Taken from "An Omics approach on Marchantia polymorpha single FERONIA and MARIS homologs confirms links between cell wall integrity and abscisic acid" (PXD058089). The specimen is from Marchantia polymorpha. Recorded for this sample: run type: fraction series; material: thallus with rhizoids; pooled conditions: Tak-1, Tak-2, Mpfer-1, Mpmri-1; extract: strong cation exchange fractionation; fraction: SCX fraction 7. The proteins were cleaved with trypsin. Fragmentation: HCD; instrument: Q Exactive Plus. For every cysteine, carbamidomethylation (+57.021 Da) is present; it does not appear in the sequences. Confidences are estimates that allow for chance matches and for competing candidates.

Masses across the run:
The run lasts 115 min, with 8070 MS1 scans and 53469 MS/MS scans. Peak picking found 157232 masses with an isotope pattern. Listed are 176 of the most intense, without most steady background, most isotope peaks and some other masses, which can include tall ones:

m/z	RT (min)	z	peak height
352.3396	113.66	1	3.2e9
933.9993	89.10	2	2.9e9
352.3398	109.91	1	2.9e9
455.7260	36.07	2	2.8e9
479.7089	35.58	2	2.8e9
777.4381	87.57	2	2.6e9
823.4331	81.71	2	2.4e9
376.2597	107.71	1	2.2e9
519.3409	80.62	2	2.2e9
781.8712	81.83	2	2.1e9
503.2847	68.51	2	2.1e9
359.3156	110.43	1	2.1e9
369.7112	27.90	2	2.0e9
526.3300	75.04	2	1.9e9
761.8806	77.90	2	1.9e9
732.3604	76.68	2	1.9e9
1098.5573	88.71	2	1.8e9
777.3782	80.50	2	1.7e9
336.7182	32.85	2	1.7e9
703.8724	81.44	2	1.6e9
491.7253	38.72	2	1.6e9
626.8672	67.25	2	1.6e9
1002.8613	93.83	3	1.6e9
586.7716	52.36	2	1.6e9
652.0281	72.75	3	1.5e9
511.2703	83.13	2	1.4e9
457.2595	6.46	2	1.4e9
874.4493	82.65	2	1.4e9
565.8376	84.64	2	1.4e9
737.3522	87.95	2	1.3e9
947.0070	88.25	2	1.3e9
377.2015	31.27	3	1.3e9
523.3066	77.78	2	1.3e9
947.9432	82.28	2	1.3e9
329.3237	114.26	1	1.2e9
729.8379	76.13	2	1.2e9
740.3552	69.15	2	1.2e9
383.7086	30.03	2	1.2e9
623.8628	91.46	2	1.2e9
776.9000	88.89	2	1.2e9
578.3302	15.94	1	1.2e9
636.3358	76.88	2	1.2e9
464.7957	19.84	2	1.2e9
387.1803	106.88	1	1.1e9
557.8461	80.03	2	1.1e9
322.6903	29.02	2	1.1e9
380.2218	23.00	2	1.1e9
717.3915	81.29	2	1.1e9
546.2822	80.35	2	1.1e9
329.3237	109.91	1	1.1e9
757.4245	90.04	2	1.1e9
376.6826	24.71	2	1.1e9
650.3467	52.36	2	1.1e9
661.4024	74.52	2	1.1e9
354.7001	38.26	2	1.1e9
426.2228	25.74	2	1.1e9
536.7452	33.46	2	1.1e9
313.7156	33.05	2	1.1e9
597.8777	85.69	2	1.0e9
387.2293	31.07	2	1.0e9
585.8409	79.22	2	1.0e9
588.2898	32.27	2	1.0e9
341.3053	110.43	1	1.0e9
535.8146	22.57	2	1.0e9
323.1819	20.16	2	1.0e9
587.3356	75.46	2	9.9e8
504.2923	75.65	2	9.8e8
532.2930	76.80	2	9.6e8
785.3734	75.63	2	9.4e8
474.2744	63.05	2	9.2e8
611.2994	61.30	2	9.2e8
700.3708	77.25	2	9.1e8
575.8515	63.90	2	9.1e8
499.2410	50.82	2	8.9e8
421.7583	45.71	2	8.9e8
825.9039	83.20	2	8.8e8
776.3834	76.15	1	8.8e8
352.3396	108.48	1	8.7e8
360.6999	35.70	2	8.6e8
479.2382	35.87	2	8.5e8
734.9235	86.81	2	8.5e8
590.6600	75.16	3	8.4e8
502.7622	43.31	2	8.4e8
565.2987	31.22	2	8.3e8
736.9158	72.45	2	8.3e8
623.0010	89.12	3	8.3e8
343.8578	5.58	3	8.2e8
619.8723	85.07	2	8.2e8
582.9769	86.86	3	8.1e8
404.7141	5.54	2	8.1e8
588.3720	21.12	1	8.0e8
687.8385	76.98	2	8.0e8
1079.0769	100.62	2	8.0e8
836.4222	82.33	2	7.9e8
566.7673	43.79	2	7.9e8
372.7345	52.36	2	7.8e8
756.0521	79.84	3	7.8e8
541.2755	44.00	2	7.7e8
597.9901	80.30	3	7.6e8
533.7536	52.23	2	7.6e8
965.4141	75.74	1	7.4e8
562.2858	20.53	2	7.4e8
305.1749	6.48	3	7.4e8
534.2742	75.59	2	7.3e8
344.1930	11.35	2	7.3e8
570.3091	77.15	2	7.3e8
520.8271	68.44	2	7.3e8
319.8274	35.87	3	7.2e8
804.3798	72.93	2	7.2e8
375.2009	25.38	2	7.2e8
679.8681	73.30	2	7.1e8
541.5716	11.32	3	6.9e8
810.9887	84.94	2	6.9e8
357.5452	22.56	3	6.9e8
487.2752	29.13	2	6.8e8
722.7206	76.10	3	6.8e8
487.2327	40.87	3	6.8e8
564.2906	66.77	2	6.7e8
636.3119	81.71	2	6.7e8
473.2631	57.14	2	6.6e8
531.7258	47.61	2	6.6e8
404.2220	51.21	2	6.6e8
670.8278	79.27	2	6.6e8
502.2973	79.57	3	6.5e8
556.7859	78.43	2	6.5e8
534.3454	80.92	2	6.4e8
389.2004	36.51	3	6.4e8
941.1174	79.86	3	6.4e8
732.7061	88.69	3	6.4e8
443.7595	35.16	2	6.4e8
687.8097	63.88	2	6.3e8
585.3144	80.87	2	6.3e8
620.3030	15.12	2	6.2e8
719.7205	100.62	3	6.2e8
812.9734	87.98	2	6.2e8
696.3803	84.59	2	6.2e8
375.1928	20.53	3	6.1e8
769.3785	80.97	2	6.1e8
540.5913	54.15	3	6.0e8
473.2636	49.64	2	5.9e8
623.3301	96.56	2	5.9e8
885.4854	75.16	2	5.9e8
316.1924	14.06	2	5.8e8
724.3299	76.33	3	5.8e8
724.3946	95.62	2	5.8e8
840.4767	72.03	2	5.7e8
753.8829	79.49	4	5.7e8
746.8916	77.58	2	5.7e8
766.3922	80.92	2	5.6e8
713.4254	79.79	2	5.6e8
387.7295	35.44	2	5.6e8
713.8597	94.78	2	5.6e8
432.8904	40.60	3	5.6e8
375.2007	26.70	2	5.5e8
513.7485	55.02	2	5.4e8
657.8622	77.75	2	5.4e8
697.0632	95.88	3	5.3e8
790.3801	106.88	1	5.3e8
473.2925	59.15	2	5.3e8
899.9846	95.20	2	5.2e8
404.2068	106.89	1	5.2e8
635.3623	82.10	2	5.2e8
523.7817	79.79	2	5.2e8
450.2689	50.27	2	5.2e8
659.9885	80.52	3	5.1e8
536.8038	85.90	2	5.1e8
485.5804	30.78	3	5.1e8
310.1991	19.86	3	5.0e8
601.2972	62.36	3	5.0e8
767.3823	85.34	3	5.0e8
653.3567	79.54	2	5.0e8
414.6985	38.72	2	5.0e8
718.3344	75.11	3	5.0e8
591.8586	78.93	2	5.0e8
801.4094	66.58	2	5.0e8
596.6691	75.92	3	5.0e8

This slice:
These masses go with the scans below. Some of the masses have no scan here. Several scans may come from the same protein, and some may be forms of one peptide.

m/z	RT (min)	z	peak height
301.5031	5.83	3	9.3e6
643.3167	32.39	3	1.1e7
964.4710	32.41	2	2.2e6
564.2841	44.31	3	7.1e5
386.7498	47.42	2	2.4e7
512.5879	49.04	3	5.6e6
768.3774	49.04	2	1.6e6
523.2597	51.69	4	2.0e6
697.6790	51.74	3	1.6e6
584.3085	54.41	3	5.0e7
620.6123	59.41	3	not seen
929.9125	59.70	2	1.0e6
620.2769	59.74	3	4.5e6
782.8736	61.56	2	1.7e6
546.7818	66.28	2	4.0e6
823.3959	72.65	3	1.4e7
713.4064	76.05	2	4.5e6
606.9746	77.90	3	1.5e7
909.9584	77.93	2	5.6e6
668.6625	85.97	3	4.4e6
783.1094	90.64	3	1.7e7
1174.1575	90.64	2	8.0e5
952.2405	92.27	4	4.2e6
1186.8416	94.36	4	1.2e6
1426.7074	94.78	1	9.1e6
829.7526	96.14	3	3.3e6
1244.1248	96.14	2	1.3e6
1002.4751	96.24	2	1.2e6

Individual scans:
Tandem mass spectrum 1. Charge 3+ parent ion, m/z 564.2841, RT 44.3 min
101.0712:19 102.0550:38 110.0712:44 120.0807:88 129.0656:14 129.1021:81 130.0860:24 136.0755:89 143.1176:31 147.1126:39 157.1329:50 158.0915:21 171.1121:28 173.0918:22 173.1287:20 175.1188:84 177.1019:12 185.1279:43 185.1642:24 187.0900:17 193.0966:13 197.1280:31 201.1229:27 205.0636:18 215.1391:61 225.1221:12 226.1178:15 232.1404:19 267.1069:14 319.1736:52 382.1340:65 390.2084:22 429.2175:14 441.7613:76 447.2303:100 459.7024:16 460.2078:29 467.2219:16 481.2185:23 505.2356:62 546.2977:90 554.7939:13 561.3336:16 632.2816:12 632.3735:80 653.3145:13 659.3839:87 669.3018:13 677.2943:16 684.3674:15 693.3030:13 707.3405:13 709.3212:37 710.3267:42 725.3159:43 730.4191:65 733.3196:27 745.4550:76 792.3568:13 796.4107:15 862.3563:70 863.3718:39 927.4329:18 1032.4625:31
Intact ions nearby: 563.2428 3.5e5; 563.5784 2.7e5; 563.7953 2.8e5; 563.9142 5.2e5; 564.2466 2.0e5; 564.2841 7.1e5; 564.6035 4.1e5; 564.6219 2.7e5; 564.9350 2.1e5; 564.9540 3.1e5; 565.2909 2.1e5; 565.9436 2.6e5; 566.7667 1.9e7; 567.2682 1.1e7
Peak identities: 175.1188 y(1)+ +R; 232.1404 y(2)+ +G; 319.1736 y(3)+ +S; 447.2303 y(4)+ +Q; 546.2977 y(5)+ +V; 659.3839 y(6)+ +L; 730.4191 y(7)+ +A; 205.0636 b(2)+ +GM[+15.9949]; 733.3196 b(7)+; 862.3563 b(8)+ +E; 481.2185 b(9)++ +V; 1032.4625 b(10)+ +A; 158.0915 y(1)-NH3+; 429.2175 y(4)-H2O+; 101.0712 imm Q; 102.0550 imm E
Proposed peptides:
- GM[+15.9949]VKDGEEVALVQSGR: high, 99%

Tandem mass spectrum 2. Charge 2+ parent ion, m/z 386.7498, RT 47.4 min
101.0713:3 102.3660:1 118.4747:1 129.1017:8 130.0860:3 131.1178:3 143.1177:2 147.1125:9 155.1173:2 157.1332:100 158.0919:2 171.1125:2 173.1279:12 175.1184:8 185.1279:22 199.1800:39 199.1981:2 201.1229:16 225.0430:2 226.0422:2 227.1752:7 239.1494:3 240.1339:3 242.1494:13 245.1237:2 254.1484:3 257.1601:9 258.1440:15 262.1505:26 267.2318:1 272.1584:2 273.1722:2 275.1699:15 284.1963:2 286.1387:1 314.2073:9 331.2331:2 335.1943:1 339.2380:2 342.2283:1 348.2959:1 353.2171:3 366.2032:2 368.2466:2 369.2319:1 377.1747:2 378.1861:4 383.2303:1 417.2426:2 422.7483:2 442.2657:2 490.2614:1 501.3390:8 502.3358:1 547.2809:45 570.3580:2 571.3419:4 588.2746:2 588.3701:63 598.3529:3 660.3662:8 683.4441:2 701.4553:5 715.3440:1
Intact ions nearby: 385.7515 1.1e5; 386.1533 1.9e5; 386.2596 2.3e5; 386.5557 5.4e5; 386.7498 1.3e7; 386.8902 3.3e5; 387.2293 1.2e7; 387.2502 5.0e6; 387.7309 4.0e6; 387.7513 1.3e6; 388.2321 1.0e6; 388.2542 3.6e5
Peak identities: 147.1125 y(1)+ +K; 275.1699 y(2)+ +Q; 501.3390 y(4)+ +IL; 588.3701 y(5)+ +S; 701.4553 y(6)+ +L; 185.1279 b(2)+ +AL; 272.1584 b(3)+ +S; 129.1017 y(1)-H2O+; 130.0860 y(1)-NH3+; 257.1601 y(2)-H2O+; 258.1440 y(2)-NH3+; 570.3580 y(5)-H2O+; 571.3419 y(5)-NH3+; 683.4441 y(6)-H2O+; 342.2283 y(6)-H2O++; 254.1484 b(3)-H2O+; 157.1332 a(2)+; 173.1279 int(LS-CO); 201.1229 int(LS); 242.1494 int(LQ); 314.2073 int(LSI); 442.2657 int(SILQ); 101.0713 imm Q
Proposed peptides:
- ALSILQK: medium, 80%
Further peaks fit a co-eluting peptide: LIGLDSR, charge 2, m/z 387.23; its peaks: 175.1184 y(1)+; 227.1752 b(2)+; 262.1505 y(2)+; 284.1963 b(3)+; 377.1747 y(3)+; 490.2614 y(4)+; 547.2809 y(5)+; 660.3662 y(6)+

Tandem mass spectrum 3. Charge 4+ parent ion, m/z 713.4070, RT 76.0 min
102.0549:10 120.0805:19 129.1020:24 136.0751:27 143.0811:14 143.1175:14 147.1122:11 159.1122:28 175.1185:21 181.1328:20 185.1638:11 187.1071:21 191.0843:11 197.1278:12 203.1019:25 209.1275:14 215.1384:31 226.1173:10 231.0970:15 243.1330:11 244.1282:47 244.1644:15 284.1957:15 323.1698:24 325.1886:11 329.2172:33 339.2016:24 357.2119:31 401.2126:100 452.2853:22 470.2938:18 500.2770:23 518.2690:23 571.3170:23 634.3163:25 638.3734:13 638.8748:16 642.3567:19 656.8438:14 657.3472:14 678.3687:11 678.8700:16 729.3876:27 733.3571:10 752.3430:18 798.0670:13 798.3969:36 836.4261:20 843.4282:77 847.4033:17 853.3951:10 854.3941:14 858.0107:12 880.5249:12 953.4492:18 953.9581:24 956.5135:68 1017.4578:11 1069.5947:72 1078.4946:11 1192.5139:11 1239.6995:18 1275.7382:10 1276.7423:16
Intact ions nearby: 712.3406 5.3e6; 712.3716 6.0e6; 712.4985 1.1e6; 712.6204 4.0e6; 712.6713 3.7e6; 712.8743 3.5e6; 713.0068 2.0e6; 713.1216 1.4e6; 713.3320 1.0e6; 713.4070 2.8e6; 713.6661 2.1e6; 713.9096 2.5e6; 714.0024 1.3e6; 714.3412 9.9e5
Peak identities: none
Proposed peptides: unidentified

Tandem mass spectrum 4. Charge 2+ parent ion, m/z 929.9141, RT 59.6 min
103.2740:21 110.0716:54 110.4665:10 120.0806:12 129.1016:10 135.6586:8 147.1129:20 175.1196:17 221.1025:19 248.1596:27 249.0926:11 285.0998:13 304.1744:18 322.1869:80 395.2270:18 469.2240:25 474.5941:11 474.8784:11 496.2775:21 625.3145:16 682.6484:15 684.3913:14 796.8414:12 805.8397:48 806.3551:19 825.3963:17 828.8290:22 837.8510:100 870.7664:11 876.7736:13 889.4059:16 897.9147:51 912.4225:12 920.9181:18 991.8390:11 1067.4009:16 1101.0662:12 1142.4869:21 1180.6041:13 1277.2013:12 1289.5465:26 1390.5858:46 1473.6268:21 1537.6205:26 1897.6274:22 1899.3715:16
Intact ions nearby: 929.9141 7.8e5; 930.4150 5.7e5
Peak identities: 147.1129 y(1)+ +K; 248.1596 y(2)+ +T; 395.2270 y(3)+ +F; 496.2775 y(4)+ +T; 625.3145 y(5)+ +E; 825.3963 y(7)+ +AE; 1142.4869 y(10)+ +SDD; 1289.5465 y(11)+ +F; 1390.5858 y(12)+ +T; 1537.6205 y(13)+ +M[+15.9949]; 837.8510 y(14)++ +H; 322.1869 b(3)+ +ALH; 469.2240 b(4)+ +M[+15.9949]; 129.1016 y(1)-H2O+; 1473.6268 y(13)-CH4SO+; 304.1744 b(3)-H2O+; 897.9147 p-CH4SO++; 920.9181 p-H2O++; 285.0998 int(HM[+15.9949]); 110.0716 imm H; 120.0806 imm F
Proposed peptides:
- ALHM[+15.9949]TFSDDAEETFTK: high, 99%

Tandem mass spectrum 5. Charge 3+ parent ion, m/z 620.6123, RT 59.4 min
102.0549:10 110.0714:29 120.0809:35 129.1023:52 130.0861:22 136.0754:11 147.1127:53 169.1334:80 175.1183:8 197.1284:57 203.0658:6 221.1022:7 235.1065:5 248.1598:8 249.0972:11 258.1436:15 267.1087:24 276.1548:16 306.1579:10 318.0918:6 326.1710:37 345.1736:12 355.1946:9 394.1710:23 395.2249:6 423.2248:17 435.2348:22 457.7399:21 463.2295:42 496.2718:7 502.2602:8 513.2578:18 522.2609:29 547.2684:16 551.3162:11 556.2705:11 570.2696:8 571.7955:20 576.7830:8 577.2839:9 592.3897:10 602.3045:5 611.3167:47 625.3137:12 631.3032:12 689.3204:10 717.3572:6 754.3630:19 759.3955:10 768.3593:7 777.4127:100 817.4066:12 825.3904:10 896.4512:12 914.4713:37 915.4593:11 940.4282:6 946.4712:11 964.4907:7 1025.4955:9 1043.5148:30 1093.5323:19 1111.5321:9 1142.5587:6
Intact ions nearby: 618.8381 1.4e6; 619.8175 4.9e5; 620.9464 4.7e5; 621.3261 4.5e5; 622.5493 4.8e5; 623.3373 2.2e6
Peak identities: 147.1127 y(1)+ +K; 248.1598 y(2)+ +T; 395.2249 y(3)+ +F; 496.2718 y(4)+ +T; 625.3137 y(5)+ +E; 754.3630 y(6)+ +E; 825.3904 y(7)+ +A; 940.4282 y(8)+ +D; 570.2696 b(5)+; 129.1023 y(1)-H2O+; 130.0861 y(1)-NH3+; 102.0549 imm E; 110.0714 imm H; 120.0809 imm F
Proposed peptides:
- ALHM[+15.9949]TFSDDAEETFTK at M+1: fairly high, 95%

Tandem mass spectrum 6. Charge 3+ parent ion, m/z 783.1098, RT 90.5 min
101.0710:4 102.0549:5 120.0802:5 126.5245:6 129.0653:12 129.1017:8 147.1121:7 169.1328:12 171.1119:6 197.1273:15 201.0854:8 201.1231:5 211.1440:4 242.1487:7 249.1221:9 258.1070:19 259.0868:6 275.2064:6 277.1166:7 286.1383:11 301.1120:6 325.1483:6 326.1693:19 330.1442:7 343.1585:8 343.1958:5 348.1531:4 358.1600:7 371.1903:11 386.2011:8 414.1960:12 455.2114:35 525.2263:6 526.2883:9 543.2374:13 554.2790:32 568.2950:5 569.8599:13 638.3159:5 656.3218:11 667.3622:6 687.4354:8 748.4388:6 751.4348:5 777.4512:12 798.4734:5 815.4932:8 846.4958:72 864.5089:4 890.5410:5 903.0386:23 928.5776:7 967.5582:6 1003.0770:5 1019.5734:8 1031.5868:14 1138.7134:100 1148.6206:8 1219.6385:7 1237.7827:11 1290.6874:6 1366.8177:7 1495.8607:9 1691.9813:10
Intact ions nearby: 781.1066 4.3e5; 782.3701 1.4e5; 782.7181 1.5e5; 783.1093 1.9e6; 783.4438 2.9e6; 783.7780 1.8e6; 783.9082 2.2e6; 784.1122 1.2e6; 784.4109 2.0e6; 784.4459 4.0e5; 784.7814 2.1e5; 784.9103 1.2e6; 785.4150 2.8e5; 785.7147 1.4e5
Peak identities: 147.1121 y(1)+ +K; 275.2064 y(2)+ +K; 687.4354 y(6)+; 815.4932 y(7)+ +Q; 928.5776 y(8)+ +L; 1138.7134 y(10)+ +PL; 569.8599 y(10)++; 1237.7827 y(11)+ +V; 1366.8177 y(12)+ +E; 1495.8607 y(13)+ +E; 748.4388 y(13)++; 1691.9813 y(15)+ +PV; 846.4958 y(15)++; 903.0386 y(16)++ +L; 967.5582 y(17)++ +E; 1003.0770 y(18)++ +A; 1031.5868 y(19)++ +G; 286.1383 b(3)+ +GDL; 343.1585 b(4)+ +G; 414.1960 b(5)+ +A; 543.2374 b(6)+ +E; 656.3218 b(7)+ +L; 129.1017 y(1)-H2O+; 798.4734 y(7)-NH3+; 325.1483 b(4)-H2O+; 525.2263 b(6)-H2O+; 638.3159 b(7)-H2O+; 386.2011 a(5)+; 129.0653 int(GA); 169.1328 int(PV-CO); 171.1119 int(LG); 197.1273 int(PV); 201.0854 int(AE); 211.1440 int(LP); 242.1487 int(LQ); 258.1070 int(GAE); 326.1693 int(PVE); 358.1600 int(VEE); 371.1903 int(LGAE); 455.2114 int(PVEE); 554.2790 int(PVEEV); 101.0710 imm Q; 102.0549 imm E
Proposed peptides:
- GDLGAELPVEEVPLLQGEIIKK: high, 99%
Further peaks fit a co-eluting peptide: EFAAEEISSMVLIK, charge 2, m/z 783.91; its peaks: 277.1166 b(2)+; 348.1531 b(3)+; 777.4512 y(7)+; 1019.5734 y(9)+; 1148.6206 y(10)+; 1290.6874 y(12)+

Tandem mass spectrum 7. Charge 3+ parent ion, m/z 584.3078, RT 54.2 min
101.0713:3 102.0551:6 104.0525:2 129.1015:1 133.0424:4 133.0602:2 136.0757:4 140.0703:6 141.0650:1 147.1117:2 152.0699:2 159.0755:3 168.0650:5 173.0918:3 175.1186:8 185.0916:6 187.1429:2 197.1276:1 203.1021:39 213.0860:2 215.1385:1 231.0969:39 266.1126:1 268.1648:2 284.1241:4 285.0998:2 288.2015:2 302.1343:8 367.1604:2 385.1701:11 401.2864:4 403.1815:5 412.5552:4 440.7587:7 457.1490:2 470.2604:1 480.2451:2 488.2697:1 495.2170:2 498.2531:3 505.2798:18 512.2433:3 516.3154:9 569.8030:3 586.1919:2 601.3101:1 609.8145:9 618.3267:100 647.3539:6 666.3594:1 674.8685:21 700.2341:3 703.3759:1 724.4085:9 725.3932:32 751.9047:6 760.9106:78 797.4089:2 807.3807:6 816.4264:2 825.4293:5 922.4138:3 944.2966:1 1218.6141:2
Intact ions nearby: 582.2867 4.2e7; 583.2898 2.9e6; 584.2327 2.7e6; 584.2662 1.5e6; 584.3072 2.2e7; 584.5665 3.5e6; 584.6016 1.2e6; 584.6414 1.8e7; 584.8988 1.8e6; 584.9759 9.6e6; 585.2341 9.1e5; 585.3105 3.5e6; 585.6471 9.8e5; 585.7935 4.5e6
Peak identities: 175.1186 y(1)+ +R; 724.4085 y(7)+; 440.7587 y(8)++ +R; 505.2798 y(9)++ +E; 569.8030 y(10)++ +E; 618.3267 y(11)++ +P; 674.8685 y(12)++ +L; 725.3932 y(13)++ +T; 760.9106 y(14)++ +A; 825.4293 y(15)++ +E; 231.0969 b(2)+ +TE; 302.1343 b(3)+ +A; 403.1815 b(4)+ +T; 1218.6141 y(11)-NH3+; 609.8145 y(11)-NH3++; 666.3594 y(12)-NH3++; 751.9047 y(14)-H2O++; 816.4264 y(15)-H2O++; 213.0860 b(2)-H2O+; 284.1241 b(3)-H2O+; 385.1701 b(4)-H2O+; 498.2531 b(5)-H2O+; 203.1021 a(2)+; 173.0918 int(AT); 187.1429 int(TL-CO); 197.1276 int(TL-H2O); 215.1385 int(TL); 512.2433 int(PEER); 102.0551 imm E
Proposed peptides:
- TEATLPEERPPANLGR: high, 99%

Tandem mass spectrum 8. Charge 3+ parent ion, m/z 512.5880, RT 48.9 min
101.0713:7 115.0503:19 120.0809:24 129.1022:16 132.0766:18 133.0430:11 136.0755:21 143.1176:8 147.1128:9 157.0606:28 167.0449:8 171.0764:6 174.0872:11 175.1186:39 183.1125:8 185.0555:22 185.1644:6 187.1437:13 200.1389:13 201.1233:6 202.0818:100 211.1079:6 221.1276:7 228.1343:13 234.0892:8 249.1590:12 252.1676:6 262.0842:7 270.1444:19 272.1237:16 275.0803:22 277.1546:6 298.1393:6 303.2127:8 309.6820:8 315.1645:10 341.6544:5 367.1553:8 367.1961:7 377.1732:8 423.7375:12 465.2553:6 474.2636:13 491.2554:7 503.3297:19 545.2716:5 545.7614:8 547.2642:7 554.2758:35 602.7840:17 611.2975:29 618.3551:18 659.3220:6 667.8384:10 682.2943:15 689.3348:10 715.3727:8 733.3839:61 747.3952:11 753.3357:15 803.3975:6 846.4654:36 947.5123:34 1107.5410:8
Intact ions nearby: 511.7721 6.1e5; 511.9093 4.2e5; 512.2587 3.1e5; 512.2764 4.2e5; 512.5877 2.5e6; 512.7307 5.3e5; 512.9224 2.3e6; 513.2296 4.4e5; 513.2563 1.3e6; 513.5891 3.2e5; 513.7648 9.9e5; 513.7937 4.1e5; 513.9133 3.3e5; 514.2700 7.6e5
Peak identities: 175.1186 y(1)+ +R; 303.2127 y(2)+ +K; 503.3297 y(4)+ +SL; 252.1676 y(4)++; 618.3551 y(5)+ +D; 309.6820 y(5)++; 733.3839 y(6)+ +D; 367.1961 y(6)++; 846.4654 y(7)+ +I; 423.7375 y(7)++; 947.5123 y(8)+ +T; 474.2636 y(8)++; 1107.5410 y(9)+ +C; 554.2758 y(9)++; 611.2975 y(10)++ +N; 667.8384 y(11)++ +I; 202.0818 b(2)+ +SN; 315.1645 b(3)+ +I; 200.1389 y(3)-NH3++; 715.3727 y(6)-H2O+; 465.2553 y(8)-H2O++; 545.2716 y(9)-H2O++; 545.7614 y(9)-NH3++; 602.7840 y(10)-NH3++; 659.3220 y(11)-NH3++; 185.0555 b(2)-NH3+; 298.1393 b(3)-NH3+; 174.0872 a(2)+; 183.1125 int(SL-H2O); 201.1233 int(SL); 228.1343 int(NI); 234.0892 int(CT-CO); 262.0842 int(CT); 275.0803 int(NC); 133.0430 imm C(cam)
Proposed peptides:
- SNINCTIDDSLKR: high, 99%

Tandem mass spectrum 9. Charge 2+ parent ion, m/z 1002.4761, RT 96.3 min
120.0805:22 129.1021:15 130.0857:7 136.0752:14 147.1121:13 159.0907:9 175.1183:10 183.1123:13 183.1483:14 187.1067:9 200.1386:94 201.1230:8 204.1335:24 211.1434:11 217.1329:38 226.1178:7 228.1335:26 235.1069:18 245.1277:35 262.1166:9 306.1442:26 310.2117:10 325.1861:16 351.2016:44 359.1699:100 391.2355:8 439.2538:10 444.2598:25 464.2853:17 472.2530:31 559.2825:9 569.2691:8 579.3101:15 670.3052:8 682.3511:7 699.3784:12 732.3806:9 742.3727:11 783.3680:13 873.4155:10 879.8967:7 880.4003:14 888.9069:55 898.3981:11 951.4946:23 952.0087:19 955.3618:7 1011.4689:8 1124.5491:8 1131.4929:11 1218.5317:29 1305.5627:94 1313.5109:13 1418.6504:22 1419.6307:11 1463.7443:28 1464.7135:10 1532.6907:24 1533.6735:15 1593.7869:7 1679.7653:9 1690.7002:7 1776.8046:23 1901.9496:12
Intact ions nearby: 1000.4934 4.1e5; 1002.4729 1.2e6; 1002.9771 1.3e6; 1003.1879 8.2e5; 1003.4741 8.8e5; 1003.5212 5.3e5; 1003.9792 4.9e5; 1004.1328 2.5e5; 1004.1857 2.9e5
Peak identities: 147.1121 y(1)+ +K; 204.1335 y(2)+ +G; 351.2016 y(3)+ +F; 464.2853 y(4)+ +I; 579.3101 y(5)+ +D; 742.3727 y(6)+ +Y; 873.4155 y(7)+ +M; 1131.4929 y(9)+ +EE; 1218.5317 y(10)+ +S; 1305.5627 y(11)+ +S; 1418.6504 y(12)+ +I; 1532.6907 y(13)+ +N; 1679.7653 y(14)+ +F; 1776.8046 y(15)+ +P; 888.9069 y(15)++; 228.1335 b(2)+ +NL; 325.1861 b(3)+ +P; 472.2530 b(4)+ +F; 699.3784 b(6)+ +NI; 129.1021 y(1)-H2O+; 130.0857 y(1)-NH3+; 187.1067 y(2)-NH3+; 879.8967 y(15)-H2O++; 880.4003 y(15)-NH3++; 569.2691 b(5)-NH3+; 682.3511 b(6)-NH3+; 200.1386 a(2)+; 444.2598 a(4)+; 183.1123 int(IS-H2O); 183.1483 int(LP-CO); 201.1230 int(IS); 211.1434 int(LP); 217.1329 int(PF-CO); 245.1277 int(PF); 262.1166 int(FN); 359.1699 int(PFN); 559.2825 int(PFNIS); 120.0805 imm F; 136.0752 imm Y
Proposed peptides:
- NLPFNISSEEMYDIFGK: high, 99%

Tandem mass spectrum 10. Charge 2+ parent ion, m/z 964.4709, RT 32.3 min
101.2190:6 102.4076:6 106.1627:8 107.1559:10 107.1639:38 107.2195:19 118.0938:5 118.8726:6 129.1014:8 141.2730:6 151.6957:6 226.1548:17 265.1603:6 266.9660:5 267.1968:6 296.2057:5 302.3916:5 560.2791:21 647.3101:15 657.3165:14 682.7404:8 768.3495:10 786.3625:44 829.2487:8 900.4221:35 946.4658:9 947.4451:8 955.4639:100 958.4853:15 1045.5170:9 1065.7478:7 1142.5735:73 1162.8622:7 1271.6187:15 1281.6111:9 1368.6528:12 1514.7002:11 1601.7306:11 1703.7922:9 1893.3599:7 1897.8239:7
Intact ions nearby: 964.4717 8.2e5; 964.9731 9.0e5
Peak identities: 560.2791 y(6)+; 647.3101 y(7)+ +S; 958.4853 y(10)+ +PTL; 1045.5170 y(11)+ +S; 1142.5735 y(12)+ +P; 1271.6187 y(13)+ +E; 1514.7002 y(16)+ +GGE; 1601.7306 y(17)+ +S; 900.4221 y(19)++ +PT; 226.1548 b(2)+ +KP; 657.3165 b(7)+; 786.3625 b(8)+ +E; 1281.6111 b(13)+; 1368.6528 b(14)+ +S; 768.3495 b(8)-H2O+; 955.4639 p-H2O++
Proposed peptides:
- KPTSGGEEPSPTLSPSGSGR: high, 99%

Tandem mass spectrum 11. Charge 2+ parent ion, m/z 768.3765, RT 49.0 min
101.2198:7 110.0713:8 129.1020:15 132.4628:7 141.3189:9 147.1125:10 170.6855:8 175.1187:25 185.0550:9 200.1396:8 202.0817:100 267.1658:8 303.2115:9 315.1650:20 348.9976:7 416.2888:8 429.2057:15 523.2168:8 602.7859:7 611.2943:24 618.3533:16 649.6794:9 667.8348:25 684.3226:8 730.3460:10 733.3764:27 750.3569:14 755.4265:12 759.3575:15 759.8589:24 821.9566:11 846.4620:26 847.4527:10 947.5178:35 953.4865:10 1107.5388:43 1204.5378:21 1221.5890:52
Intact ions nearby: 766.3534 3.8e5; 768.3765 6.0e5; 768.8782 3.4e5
Same neutral mass as scan 8, in a different charge state and at about the same time. Shared peaks include scan 8's y(2)+, y(5)+, y(6)+, y(7)+, y(8)+, y(9)+, y(10)++ and y(11)++.
Peak identities: 175.1187 y(1)+ +R; 303.2115 y(2)+ +K; 618.3533 y(5)+ +DSL; 733.3764 y(6)+ +D; 846.4620 y(7)+ +I; 947.5178 y(8)+ +T; 1107.5388 y(9)+ +C; 1221.5890 y(10)+ +N; 611.2943 y(10)++; 667.8348 y(11)++ +I; 202.0817 b(2)+ +SN; 315.1650 b(3)+ +I; 429.2057 b(4)+ +N; 602.7859 y(10)-NH3++; 185.0550 b(2)-NH3+; 759.8589 p-NH3++
Proposed peptides:
- SNINCTIDDSLKR: high, 99%

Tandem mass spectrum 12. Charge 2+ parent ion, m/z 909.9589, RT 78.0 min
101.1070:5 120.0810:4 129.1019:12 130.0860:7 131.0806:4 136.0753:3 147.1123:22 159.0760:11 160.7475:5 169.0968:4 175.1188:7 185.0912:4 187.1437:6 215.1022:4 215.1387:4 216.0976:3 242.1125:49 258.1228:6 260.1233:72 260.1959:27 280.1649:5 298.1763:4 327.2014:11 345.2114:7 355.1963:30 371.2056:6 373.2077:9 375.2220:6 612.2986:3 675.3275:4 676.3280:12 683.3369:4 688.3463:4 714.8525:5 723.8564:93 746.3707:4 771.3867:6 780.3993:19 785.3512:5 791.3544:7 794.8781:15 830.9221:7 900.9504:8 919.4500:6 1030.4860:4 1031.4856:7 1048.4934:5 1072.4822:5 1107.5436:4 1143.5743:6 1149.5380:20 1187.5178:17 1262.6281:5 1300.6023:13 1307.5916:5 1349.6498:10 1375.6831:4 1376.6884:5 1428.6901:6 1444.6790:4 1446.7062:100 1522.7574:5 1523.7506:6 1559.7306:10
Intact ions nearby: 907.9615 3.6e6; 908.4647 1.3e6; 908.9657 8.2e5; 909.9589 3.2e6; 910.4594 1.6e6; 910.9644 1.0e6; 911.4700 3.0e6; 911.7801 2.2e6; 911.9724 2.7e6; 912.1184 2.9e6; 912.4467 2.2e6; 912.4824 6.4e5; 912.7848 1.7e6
Peak identities: 147.1123 y(1)+ +K; 260.1959 y(2)+ +I; 375.2220 y(3)+ +D; 676.3280 y(5)+ +WD; 791.3544 y(6)+ +D; 919.4500 y(7)+ +K; 1048.4934 y(8)+ +E; 1149.5380 y(9)+ +T; 1262.6281 y(10)+ +I; 1349.6498 y(11)+ +S; 675.3275 y(11)++; 1446.7062 y(12)+ +P; 723.8564 y(12)++; 780.3993 y(13)++ +L; 830.9221 y(14)++ +T; 159.0760 b(2)+ +SA; 260.1233 b(3)+ +T; 373.2077 b(4)+ +L; 1444.6790 b(13)+; 1559.7306 b(14)+ +D; 129.1019 y(1)-H2O+; 130.0860 y(1)-NH3+; 1030.4860 y(8)-H2O+; 1428.6901 y(12)-H2O+; 714.8525 y(12)-H2O++; 771.3867 y(13)-H2O++; 242.1125 b(3)-H2O+; 355.1963 b(4)-H2O+; 131.0806 a(2)+; 345.2114 a(4)+; 900.9504 p-H2O++; 185.0912 int(PS); 187.1437 int(TL-CO); 215.1387 int(TL); 280.1649 int(LPS-H2O); 298.1763 int(LPS); 101.1070 imm K
Proposed peptides:
- SATLPSITEKDWDDIK: high, 99%

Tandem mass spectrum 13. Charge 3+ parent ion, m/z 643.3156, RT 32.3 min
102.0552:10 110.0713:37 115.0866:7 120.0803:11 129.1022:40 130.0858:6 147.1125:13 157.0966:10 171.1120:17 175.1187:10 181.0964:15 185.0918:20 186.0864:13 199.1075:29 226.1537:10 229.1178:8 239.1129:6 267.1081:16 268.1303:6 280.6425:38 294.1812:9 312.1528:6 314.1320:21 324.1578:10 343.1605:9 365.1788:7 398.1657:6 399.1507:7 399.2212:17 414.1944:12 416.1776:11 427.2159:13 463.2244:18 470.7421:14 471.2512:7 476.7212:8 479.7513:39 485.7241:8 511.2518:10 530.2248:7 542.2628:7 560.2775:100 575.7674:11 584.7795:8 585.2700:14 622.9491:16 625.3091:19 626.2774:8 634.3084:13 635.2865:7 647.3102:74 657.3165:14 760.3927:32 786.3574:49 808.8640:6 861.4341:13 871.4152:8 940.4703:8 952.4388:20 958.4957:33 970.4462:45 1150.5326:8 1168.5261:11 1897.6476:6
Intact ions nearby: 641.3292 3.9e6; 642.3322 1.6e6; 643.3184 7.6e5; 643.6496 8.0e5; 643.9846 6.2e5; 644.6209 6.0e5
The same neutral mass as scan 10, in a different charge state and at about the same time. Shared peaks include scan 10's b(2)+, b(7)+, b(8)+, y(6)+, y(7)+ and y(10)+.
Peak identities: 175.1187 y(1)+ +R; 463.2244 y(5)+; 560.2775 y(6)+ +P; 280.6425 y(6)++; 647.3102 y(7)+ +S; 324.1578 y(7)++; 760.3927 y(8)+ +L; 861.4341 y(9)+ +T; 958.4957 y(10)+ +P; 479.7513 y(10)++; 226.1537 b(2)+ +KP; 471.2512 b(5)+ +TSG; 657.3165 b(7)+ +GE; 786.3574 b(8)+ +E; 970.4462 b(10)+ +PS; 485.7241 b(10)++; 1168.5261 b(12)+ +PT; 584.7795 b(12)++; 542.2628 y(6)-H2O+; 940.4703 y(10)-H2O+; 470.7421 y(10)-H2O++; 199.1075 b(4)-NH3++; 511.2518 b(6)-NH3+; 952.4388 b(10)-H2O+; 476.7212 b(10)-H2O++; 1150.5326 b(12)-H2O+; 575.7674 b(12)-H2O++; 157.0966 int(PS-CO); 185.0918 int(PS); 314.1320 int(EPS); 343.1605 int(PTSG); 399.2212 int(SPTL); 102.0552 imm E
Proposed peptides:
- KPTSGGEEPSPTLSPSGSGR: high, 99%

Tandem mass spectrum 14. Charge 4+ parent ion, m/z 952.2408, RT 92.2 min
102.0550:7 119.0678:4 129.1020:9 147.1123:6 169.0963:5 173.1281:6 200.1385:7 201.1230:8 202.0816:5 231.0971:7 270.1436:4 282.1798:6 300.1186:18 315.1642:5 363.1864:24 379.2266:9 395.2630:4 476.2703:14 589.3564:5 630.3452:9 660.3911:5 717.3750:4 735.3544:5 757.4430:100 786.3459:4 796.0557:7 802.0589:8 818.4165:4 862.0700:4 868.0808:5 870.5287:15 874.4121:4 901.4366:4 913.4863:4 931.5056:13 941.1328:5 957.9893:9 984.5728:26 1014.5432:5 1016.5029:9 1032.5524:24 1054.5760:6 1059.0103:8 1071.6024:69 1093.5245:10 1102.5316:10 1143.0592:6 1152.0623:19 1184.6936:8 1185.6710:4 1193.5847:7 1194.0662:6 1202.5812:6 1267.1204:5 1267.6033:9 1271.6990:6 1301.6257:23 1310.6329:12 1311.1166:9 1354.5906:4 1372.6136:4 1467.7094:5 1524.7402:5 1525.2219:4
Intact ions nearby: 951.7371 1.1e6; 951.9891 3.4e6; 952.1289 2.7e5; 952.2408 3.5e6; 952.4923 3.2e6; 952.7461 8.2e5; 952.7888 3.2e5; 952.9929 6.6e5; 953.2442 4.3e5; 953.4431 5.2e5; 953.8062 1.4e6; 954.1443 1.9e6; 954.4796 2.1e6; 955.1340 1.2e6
Peak identities: 147.1123 y(1)+ +K; 363.1864 y(3)+ +SE; 476.2703 y(4)+ +L; 589.3564 y(5)+ +L; 660.3911 y(6)+ +A; 757.4430 y(7)+ +P; 379.2266 y(7)++; 870.5287 y(8)+ +L; 984.5728 y(9)+ +N; 1071.6024 y(10)+ +S; 1184.6936 y(11)+ +I; 1271.6990 y(12)+ +S; 200.1385 b(2)+ +AK; 630.3452 b(6)+; 717.3750 b(7)+ +S; 818.4165 b(8)+ +T; 931.5056 b(9)+ +L; 1032.5524 b(10)+ +T; 901.4366 b(17)++; 957.9893 b(18)++ +L; 1059.0103 b(20)++ +SD; 1102.5316 b(21)++ +S; 735.3544 b(21)+++; 1152.0623 b(22)++ +V; 1202.5812 b(23)++ +T; 802.0589 b(23)+++; 1267.1204 b(24)++ +E; 1310.6329 b(25)++ +S; 1467.7094 b(28)++ +ISN; 1016.5029 b(29)+++ +L; 129.1020 y(1)-H2O+; 1054.5760 y(10)-NH3+; 913.4863 b(9)-H2O+; 1014.5432 b(10)-H2O+; 1093.5245 b(21)-H2O++; 1143.0592 b(22)-H2O++; 1193.5847 b(23)-H2O++; 1194.0662 b(23)-NH3++; 1301.6257 b(25)-H2O++; 169.0963 int(PA); 173.1281 int(TV-CO); 201.1230 int(TV); 202.0816 int(SN); 231.0971 int(ET); 282.1798 int(LPA); 315.1642 int(DKA); 395.2630 int(LPAL); 102.0550 imm E
Proposed peptides:
- AKETTVSTLTPNEDDKALSDSVTESISNLPALLSEK at M+2: high, 99%

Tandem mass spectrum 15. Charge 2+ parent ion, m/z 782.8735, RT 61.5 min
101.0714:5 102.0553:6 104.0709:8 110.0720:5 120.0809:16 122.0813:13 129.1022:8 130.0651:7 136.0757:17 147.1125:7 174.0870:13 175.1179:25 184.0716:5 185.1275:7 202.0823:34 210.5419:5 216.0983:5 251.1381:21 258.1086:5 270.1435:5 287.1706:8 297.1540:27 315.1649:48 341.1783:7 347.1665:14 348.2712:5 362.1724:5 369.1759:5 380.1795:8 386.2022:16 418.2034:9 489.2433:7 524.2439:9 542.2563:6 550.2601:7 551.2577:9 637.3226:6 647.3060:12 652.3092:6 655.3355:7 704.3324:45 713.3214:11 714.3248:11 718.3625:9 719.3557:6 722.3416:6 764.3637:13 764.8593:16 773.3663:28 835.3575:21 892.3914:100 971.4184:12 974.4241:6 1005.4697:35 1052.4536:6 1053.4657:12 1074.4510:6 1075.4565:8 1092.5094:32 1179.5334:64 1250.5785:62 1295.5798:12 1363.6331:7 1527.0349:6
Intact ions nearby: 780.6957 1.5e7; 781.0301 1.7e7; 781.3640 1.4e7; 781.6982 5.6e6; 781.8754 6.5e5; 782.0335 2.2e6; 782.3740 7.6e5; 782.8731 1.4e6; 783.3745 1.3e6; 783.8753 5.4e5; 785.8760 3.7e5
Peak identities: 175.1179 y(1)+ +R; 347.1665 y(3)+ +GD; 418.2034 y(4)+ +A; 489.2433 y(5)+ +A; 647.3060 y(7)+ +GT; 704.3324 y(8)+ +G; 835.3575 y(9)+ +M; 892.3914 y(10)+ +G; 1005.4697 y(11)+ +L; 1092.5094 y(12)+ +S; 1179.5334 y(13)+ +S; 1250.5785 y(14)+ +A; 202.0823 b(2)+ +NS; 315.1649 b(3)+ +I; 386.2022 b(4)+ +A; 184.0716 b(2)-H2O+; 297.1540 b(3)-H2O+; 369.1759 b(4)-NH3+; 542.2563 b(6)-H2O+; 655.3355 b(7)-H2O+; 174.0870 a(2)+; 287.1706 a(3)+; 185.1275 int(IA); 216.0983 int(GGT)
Proposed peptides:
- NSIASSLGMGGTAAGDR: high, 99%

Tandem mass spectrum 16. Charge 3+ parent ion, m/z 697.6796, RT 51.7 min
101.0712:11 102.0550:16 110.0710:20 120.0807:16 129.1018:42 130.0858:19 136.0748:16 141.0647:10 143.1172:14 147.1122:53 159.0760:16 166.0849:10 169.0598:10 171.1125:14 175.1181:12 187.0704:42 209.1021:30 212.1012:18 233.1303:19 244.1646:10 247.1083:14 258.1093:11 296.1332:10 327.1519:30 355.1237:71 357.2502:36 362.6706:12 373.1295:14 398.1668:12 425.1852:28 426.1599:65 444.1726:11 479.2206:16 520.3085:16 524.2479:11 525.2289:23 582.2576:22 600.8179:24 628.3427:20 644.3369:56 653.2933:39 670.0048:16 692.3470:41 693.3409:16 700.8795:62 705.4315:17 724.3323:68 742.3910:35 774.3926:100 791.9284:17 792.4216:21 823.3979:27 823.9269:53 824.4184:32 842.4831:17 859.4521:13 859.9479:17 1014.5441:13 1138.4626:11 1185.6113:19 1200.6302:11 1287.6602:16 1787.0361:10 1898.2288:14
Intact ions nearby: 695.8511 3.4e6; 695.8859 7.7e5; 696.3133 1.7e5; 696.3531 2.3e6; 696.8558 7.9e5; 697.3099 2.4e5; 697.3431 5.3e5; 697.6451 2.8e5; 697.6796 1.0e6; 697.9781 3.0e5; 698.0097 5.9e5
Peak identities: 147.1122 y(1)+ +K; 357.2502 y(3)+ +PL; 520.3085 y(4)+ +Y; 705.4315 y(6)+ +GK; 842.4831 y(7)+ +H; 1200.6302 y(11)+; 600.8179 y(11)++; 1287.6602 y(12)+ +S; 644.3369 y(12)++; 700.8795 y(13)++ +L; 774.3926 y(14)++ +M[+15.9949]; 823.9269 y(15)++ +V; 859.4521 y(16)++ +A; 187.0704 b(2)+ +EG; 258.1093 b(3)+ +A; 373.1295 b(4)+ +D; 444.1726 b(5)+ +A; 129.1018 y(1)-H2O+; 130.0858 y(1)-NH3+; 742.3910 y(14)-CH4SO++; 791.9284 y(15)-CH4SO++; 169.0598 b(2)-H2O+; 355.1237 b(4)-H2O+; 426.1599 b(5)-H2O+; 525.2289 b(6)-H2O+; 102.0550 a(1)+; 159.0760 a(2)+; 143.1172 int(AV-CO); 171.1125 int(AV); 209.1021 int(AH); 247.1083 int(VM[+15.9949]); 110.0710 imm H; 136.0748 imm Y; 859.9479 y(16)++ iso1
Proposed peptides:
- EGADAVM[+15.9949]LSGETAHGKYPLK at M+1: high, 99%

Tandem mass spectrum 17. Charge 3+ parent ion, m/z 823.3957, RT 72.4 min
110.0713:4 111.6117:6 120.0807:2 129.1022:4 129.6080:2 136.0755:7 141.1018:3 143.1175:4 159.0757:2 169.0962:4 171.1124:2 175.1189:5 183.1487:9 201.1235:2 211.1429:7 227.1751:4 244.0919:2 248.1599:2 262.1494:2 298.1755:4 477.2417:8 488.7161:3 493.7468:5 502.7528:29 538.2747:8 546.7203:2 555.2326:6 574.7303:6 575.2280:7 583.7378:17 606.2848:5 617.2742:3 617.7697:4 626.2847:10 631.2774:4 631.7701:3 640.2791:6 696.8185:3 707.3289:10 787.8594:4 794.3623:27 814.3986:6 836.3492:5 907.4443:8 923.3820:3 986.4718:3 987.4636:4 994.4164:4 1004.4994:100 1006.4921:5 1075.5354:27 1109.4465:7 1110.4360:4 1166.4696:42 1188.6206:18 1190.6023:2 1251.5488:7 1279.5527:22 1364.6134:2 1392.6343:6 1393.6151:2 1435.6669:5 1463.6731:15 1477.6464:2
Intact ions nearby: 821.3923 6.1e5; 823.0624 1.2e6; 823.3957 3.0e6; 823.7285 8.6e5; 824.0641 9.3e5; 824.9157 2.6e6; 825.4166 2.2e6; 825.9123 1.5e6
Peak identities: 175.1189 y(1)+ +R; 262.1494 y(2)+ +S; 477.2417 y(4)+ +SQ; 606.2848 y(5)+ +E; 707.3289 y(6)+ +T; 794.3623 y(7)+ +S; 907.4443 y(8)+ +L; 1004.4994 y(9)+ +P; 502.7528 y(9)++; 1075.5354 y(10)+ +A; 538.2747 y(10)++; 1188.6206 y(11)+ +L; 159.0757 b(2)+ +SA; 836.3492 b(7)+; 923.3820 b(8)+ +S; 994.4164 b(9)+ +A; 1109.4465 b(10)+ +D; 555.2326 b(10)++; 1166.4696 b(11)+ +G; 583.7378 b(11)++; 1279.5527 b(12)+ +I; 640.2791 b(12)++; 1392.6343 b(13)+ +L; 696.8185 b(13)++; 1463.6731 b(14)+ +A; 987.4636 y(9)-NH3+; 493.7468 y(9)-H2O++; 574.7303 b(11)-H2O++; 575.2280 b(11)-NH3++; 631.2774 b(12)-H2O++; 631.7701 b(12)-NH3++; 1251.5488 a(12)+; 141.1018 int(AP-CO); 143.1175 int(GI-CO); 169.0962 int(AP); 171.1124 int(GI); 183.1487 int(PL-CO); 201.1235 int(LS); 211.1429 int(PL); 227.1751 int(IL); 244.0919 int(EN); 298.1755 int(PLS); 136.0755 imm Y
Proposed peptides:
- SAYRDENSADGILAPLSTESQSR at M+1: high, 99%

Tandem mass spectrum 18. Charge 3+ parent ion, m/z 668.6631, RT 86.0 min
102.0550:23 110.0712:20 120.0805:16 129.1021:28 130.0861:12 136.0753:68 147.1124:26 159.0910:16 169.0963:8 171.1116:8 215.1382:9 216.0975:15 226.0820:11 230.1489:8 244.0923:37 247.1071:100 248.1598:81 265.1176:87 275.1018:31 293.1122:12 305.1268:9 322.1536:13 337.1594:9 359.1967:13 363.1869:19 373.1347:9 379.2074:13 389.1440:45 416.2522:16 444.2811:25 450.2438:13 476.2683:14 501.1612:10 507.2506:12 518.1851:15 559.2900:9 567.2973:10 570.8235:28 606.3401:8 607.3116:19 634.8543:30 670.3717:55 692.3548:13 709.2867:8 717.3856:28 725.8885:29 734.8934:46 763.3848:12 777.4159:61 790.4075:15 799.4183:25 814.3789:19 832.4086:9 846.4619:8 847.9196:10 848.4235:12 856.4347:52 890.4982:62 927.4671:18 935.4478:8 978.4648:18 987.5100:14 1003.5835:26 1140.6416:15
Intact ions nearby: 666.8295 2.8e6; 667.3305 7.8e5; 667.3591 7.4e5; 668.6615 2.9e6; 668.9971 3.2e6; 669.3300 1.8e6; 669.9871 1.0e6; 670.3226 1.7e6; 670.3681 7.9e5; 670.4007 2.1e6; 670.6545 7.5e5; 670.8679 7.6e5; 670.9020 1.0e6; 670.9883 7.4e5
Peak identities: 147.1124 y(1)+ +K; 248.1598 y(2)+ +T; 363.1869 y(3)+ +D; 476.2683 y(4)+ +L; 607.3116 y(5)+ +M; 777.4159 y(7)+ +GL; 890.4982 y(8)+ +I; 1003.5835 y(9)+ +I; 1140.6416 y(10)+ +H; 570.8235 y(10)++; 606.3401 y(11)++ +A; 634.8543 y(12)++ +G; 670.3717 y(13)++ +A; 734.8934 y(14)++ +E; 799.4183 y(15)++ +E; 856.4347 y(16)++ +N; 293.1122 b(2)+ +EY; 129.1021 y(1)-H2O+; 130.0861 y(1)-NH3+; 230.1489 y(2)-H2O+; 725.8885 y(14)-H2O++; 790.4075 y(15)-H2O++; 847.9196 y(16)-NH3++; 275.1018 b(2)-H2O+; 389.1440 b(3)-H2O+; 518.1851 b(4)-H2O+; 102.0550 a(1)+; 265.1176 a(2)+; 171.1116 int(IG); 216.0975 int(NE-CO); 226.0820 int(NE-H2O); 244.0923 int(NE); 337.1594 int(AGAH); 373.1347 int(NEE); 379.2074 int(GAHI); 110.0712 imm H; 136.0753 imm Y; 848.4235 y(16)-NH3++ iso1
Proposed peptides:
- EYNEEAGAHIIGLMLDTK: high, 99%

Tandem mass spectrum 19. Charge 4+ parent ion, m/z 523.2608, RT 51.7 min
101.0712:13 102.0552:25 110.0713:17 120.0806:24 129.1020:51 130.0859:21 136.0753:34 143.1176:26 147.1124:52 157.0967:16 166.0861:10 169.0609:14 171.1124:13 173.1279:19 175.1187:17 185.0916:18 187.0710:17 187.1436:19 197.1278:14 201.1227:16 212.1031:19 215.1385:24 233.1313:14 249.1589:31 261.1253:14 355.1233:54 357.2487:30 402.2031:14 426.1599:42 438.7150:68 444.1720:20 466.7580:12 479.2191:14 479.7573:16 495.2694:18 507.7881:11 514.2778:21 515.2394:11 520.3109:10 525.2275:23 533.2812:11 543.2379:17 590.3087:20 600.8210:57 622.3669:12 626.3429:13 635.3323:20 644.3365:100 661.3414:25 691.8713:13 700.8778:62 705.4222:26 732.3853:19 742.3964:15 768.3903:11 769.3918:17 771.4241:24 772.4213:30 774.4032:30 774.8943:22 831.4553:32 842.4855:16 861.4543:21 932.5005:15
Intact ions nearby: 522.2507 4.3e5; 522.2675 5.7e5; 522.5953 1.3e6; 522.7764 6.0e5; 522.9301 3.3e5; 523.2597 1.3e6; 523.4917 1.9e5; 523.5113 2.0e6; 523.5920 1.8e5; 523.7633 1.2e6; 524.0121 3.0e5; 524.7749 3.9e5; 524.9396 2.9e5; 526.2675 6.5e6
Peak identities: 147.1124 y(1)+ +K; 357.2487 y(3)+ +PL; 520.3109 y(4)+ +Y; 705.4222 y(6)+ +GK; 842.4855 y(7)+ +H; 507.7881 y(9)++ +TA; 600.8210 y(11)++ +GE; 644.3365 y(12)++ +S; 700.8778 y(13)++ +L; 774.4032 y(14)++ +M[+15.9949]; 187.0710 b(2)+ +EG; 444.1720 b(5)+ +ADA; 543.2379 b(6)+ +V; 129.1020 y(1)-H2O+; 130.0859 y(1)-NH3+; 691.8713 y(13)-H2O++; 742.3964 y(14)-CH4SO++; 169.0609 b(2)-H2O+; 355.1233 b(4)-H2O+; 426.1599 b(5)-H2O+; 525.2275 b(6)-H2O+; 102.0552 a(1)+; 143.1176 int(AV-CO); 171.1124 int(AV); 173.1279 int(LS-CO); 201.1227 int(LS); 233.1313 int(M[+15.9949]L-CO); 261.1253 int(M[+15.9949]L); 110.0713 imm H; 136.0753 imm Y
Proposed peptides:
- EGADAVM[+15.9949]LSGETAHGKYPLK: high, 99%

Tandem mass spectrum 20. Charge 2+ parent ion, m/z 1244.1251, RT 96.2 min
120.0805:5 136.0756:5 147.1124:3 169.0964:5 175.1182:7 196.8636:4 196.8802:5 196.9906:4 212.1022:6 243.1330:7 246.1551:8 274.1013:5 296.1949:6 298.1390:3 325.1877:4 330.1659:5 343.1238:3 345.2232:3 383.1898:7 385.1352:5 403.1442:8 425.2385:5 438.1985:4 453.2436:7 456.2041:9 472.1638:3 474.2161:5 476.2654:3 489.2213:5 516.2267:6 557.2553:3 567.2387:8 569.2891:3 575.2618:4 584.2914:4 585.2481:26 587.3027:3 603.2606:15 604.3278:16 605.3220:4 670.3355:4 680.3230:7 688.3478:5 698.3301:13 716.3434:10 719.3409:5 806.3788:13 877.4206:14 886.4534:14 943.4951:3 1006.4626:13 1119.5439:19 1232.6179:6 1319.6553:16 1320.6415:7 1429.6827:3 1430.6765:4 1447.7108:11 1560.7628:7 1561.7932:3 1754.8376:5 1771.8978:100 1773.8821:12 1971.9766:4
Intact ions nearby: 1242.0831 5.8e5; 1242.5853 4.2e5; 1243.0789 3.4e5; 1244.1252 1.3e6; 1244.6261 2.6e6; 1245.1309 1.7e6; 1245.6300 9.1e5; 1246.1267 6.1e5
Peak identities: 175.1182 y(1)+ +R; 246.1551 y(2)+ +A; 345.2232 y(3)+ +V; 476.2654 y(4)+ +M; 604.3278 y(6)+ +GA; 719.3409 y(7)+ +D; 806.3788 y(8)+ +S; 877.4206 y(9)+ +A; 1006.4626 y(10)+ +E; 1119.5439 y(11)+ +L; 1232.6179 y(12)+ +I; 1319.6553 y(13)+ +S; 1447.7108 y(14)+ +Q; 1771.8978 y(17)+ +PNL; 886.4534 y(17)++; 243.1330 b(2)+ +IE; 330.1659 b(3)+ +S; 516.2267 b(5)+ +AD; 603.2606 b(6)+ +S; 716.3434 b(7)+ +I; 587.3027 y(6)-NH3+; 1430.6765 y(14)-NH3+; 383.1898 b(4)-H2O+; 585.2481 b(6)-H2O+; 698.3301 b(7)-H2O+; 575.2618 a(6)+; 688.3478 a(7)+; 212.1022 int(PN); 274.1013 int(SAD); 325.1877 int(IPN); 403.1442 int(ESAD); 453.2436 int(PNLQ)
Proposed peptides:
- IESADSIPNLQSILEASDGAMVAR: high, 99%

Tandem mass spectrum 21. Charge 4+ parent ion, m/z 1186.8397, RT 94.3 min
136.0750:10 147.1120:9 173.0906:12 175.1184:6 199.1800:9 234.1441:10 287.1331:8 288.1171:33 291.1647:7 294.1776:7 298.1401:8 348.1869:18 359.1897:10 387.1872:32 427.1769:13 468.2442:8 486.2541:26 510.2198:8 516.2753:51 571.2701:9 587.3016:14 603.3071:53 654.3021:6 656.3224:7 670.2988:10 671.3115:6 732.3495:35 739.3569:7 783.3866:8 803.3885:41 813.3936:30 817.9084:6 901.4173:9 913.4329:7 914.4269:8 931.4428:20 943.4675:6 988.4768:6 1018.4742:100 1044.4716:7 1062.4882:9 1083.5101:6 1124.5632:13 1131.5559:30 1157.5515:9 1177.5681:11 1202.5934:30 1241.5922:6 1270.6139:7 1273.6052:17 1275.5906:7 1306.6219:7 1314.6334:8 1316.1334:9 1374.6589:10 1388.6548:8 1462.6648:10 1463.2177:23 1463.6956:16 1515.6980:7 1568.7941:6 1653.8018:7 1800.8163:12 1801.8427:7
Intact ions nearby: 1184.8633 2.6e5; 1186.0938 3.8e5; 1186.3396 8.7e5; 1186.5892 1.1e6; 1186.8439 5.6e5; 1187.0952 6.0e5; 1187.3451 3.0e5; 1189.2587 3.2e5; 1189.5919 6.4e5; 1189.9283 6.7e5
Peak identities: none
Proposed peptides: no confident match

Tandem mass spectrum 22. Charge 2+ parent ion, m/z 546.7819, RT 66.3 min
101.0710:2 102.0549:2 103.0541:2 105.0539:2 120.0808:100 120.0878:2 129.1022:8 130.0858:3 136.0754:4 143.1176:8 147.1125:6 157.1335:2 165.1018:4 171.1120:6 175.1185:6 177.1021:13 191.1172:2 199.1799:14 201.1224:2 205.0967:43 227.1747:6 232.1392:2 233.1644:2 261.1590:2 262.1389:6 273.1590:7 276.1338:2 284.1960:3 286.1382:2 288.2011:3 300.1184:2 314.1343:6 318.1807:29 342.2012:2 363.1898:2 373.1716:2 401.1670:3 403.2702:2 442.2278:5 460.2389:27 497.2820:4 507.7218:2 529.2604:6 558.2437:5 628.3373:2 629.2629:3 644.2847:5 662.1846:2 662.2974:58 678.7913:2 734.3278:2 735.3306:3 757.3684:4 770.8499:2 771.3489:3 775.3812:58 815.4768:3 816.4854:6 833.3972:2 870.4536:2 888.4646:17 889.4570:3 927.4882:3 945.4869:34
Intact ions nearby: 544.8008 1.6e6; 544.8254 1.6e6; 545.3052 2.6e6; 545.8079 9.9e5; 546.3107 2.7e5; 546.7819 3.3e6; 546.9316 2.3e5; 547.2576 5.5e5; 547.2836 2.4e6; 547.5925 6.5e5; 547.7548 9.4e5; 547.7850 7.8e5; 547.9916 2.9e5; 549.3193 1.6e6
Peak identities: 147.1125 y(1)+ +K; 262.1389 y(2)+ +D; 363.1898 y(3)+ +T; 460.2389 y(4)+ +P; 662.2974 y(6)+ +DS; 775.3812 y(7)+ +L; 888.4646 y(8)+ +L; 945.4869 y(9)+ +G; 205.0967 b(2)+ +FG; 318.1807 b(3)+ +L; 129.1022 y(1)-H2O+; 130.0858 y(1)-NH3+; 442.2278 y(4)-H2O+; 529.2604 y(5)-H2O+; 644.2847 y(6)-H2O+; 757.3684 y(7)-H2O+; 870.4536 y(8)-H2O+; 177.1021 a(2)+; 143.1176 int(GL-CO); 171.1120 int(GL); 199.1799 int(LL-CO); 227.1747 int(LL); 284.1960 int(GLL); 286.1382 int(SPT); 300.1184 int(DSP); 314.1343 int(PTD); 342.2012 int(LLD); 401.1670 int(DSPT); 120.0808 imm F
Proposed peptides:
- FGLLDSPTDK: high, 99%

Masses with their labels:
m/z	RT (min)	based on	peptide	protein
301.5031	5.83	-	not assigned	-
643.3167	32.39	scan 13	KPTSGGEEPSPTLSPSGSGR	Uncharacterized protein (A0AAF6AKZ6)
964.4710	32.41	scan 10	KPTSGGEEPSPTLSPSGSGR	Uncharacterized protein (A0AAF6AKZ6)
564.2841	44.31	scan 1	GM[+15.9949]VKDGEEVALVQSGR	Pyruvate kinase (A0AAF6BUR0)
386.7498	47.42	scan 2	ALSILQK (uncertain)	Pyruvate kinase (A0AAF6BUR0), if the peptide is right
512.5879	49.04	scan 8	SNINCTIDDSLKR	hydroxymethylglutaryl-CoA lyase (A0A176WQR0)
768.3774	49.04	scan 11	SNINCTIDDSLKR	hydroxymethylglutaryl-CoA lyase (A0A176WQR0)
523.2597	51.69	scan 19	EGADAVM[+15.9949]LSGETAHGKYPLK	Pyruvate kinase (A0AAF6BUR0)
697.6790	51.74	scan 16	EGADAVM[+15.9949]LSGETAHGKYPLK at M+1	Pyruvate kinase (A0AAF6BUR0)
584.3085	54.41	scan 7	TEATLPEERPPANLGR	Pyruvate kinase (A0AAF6BUR0)
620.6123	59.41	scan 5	ALHM[+15.9949]TFSDDAEETFTK at M+1	Pyruvate kinase (A0AAF6BUR0)
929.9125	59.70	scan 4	ALHM[+15.9949]TFSDDAEETFTK	Pyruvate kinase (A0AAF6BUR0)
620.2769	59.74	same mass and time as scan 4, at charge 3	ALHM[+15.9949]TFSDDAEETFTK	Pyruvate kinase (A0AAF6BUR0)
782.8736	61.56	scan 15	NSIASSLGMGGTAAGDR	Uncharacterized protein (A0AAF6AKZ6)
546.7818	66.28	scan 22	FGLLDSPTDK	Uncharacterized protein (A0AAF6AKZ6)
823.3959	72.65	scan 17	SAYRDENSADGILAPLSTESQSR at M+1	Uncharacterized protein (A0AAF6AKZ6)
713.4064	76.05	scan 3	not assigned	-
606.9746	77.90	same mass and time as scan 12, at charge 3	SATLPSITEKDWDDIK	Pyruvate kinase (A0AAF6BUR0)
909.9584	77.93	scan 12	SATLPSITEKDWDDIK	Pyruvate kinase (A0AAF6BUR0)
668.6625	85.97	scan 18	EYNEEAGAHIIGLMLDTK	Pyruvate kinase (A0AAF6BUR0)
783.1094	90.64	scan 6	GDLGAELPVEEVPLLQGEIIKK	Pyruvate kinase (A0AAF6BUR0)
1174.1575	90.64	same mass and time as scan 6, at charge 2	GDLGAELPVEEVPLLQGEIIKK	Pyruvate kinase (A0AAF6BUR0)
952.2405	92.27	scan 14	AKETTVSTLTPNEDDKALSDSVTESISNLPALLSEK at M+2	Uncharacterized protein (A0AAF6AKZ6)
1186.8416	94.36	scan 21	not assigned	-
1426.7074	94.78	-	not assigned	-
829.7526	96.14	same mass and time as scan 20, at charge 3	IESADSIPNLQSILEASDGAMVAR	Pyruvate kinase (A0AAF6BUR0)
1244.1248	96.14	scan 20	IESADSIPNLQSILEASDGAMVAR	Pyruvate kinase (A0AAF6BUR0)
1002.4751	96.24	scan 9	NLPFNISSEEMYDIFGK	RRM domain-containing protein (A0A176VHE2)

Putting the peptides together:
- Scans 1, 4, 5, 6, 7, 12, 16, 18, 19 and 20: 8 peptides of Pyruvate kinase (Mp_7g00420, A0AAF6BUR0). These scans cover residues 173-190, 283-298, 339-384, 422-441, 453-468, 536-551 and 560-575 of its 603 residues. Scan 2 may belong here too.
- Scans 10, 13, 14, 15, 17 and 22: 5 peptides of Uncharacterized protein (Mp_1g03140, A0AAF6AKZ6). These scans cover residues 156-165, 278-300, 530-546, 638-673 and 745-764 of its 789 residues.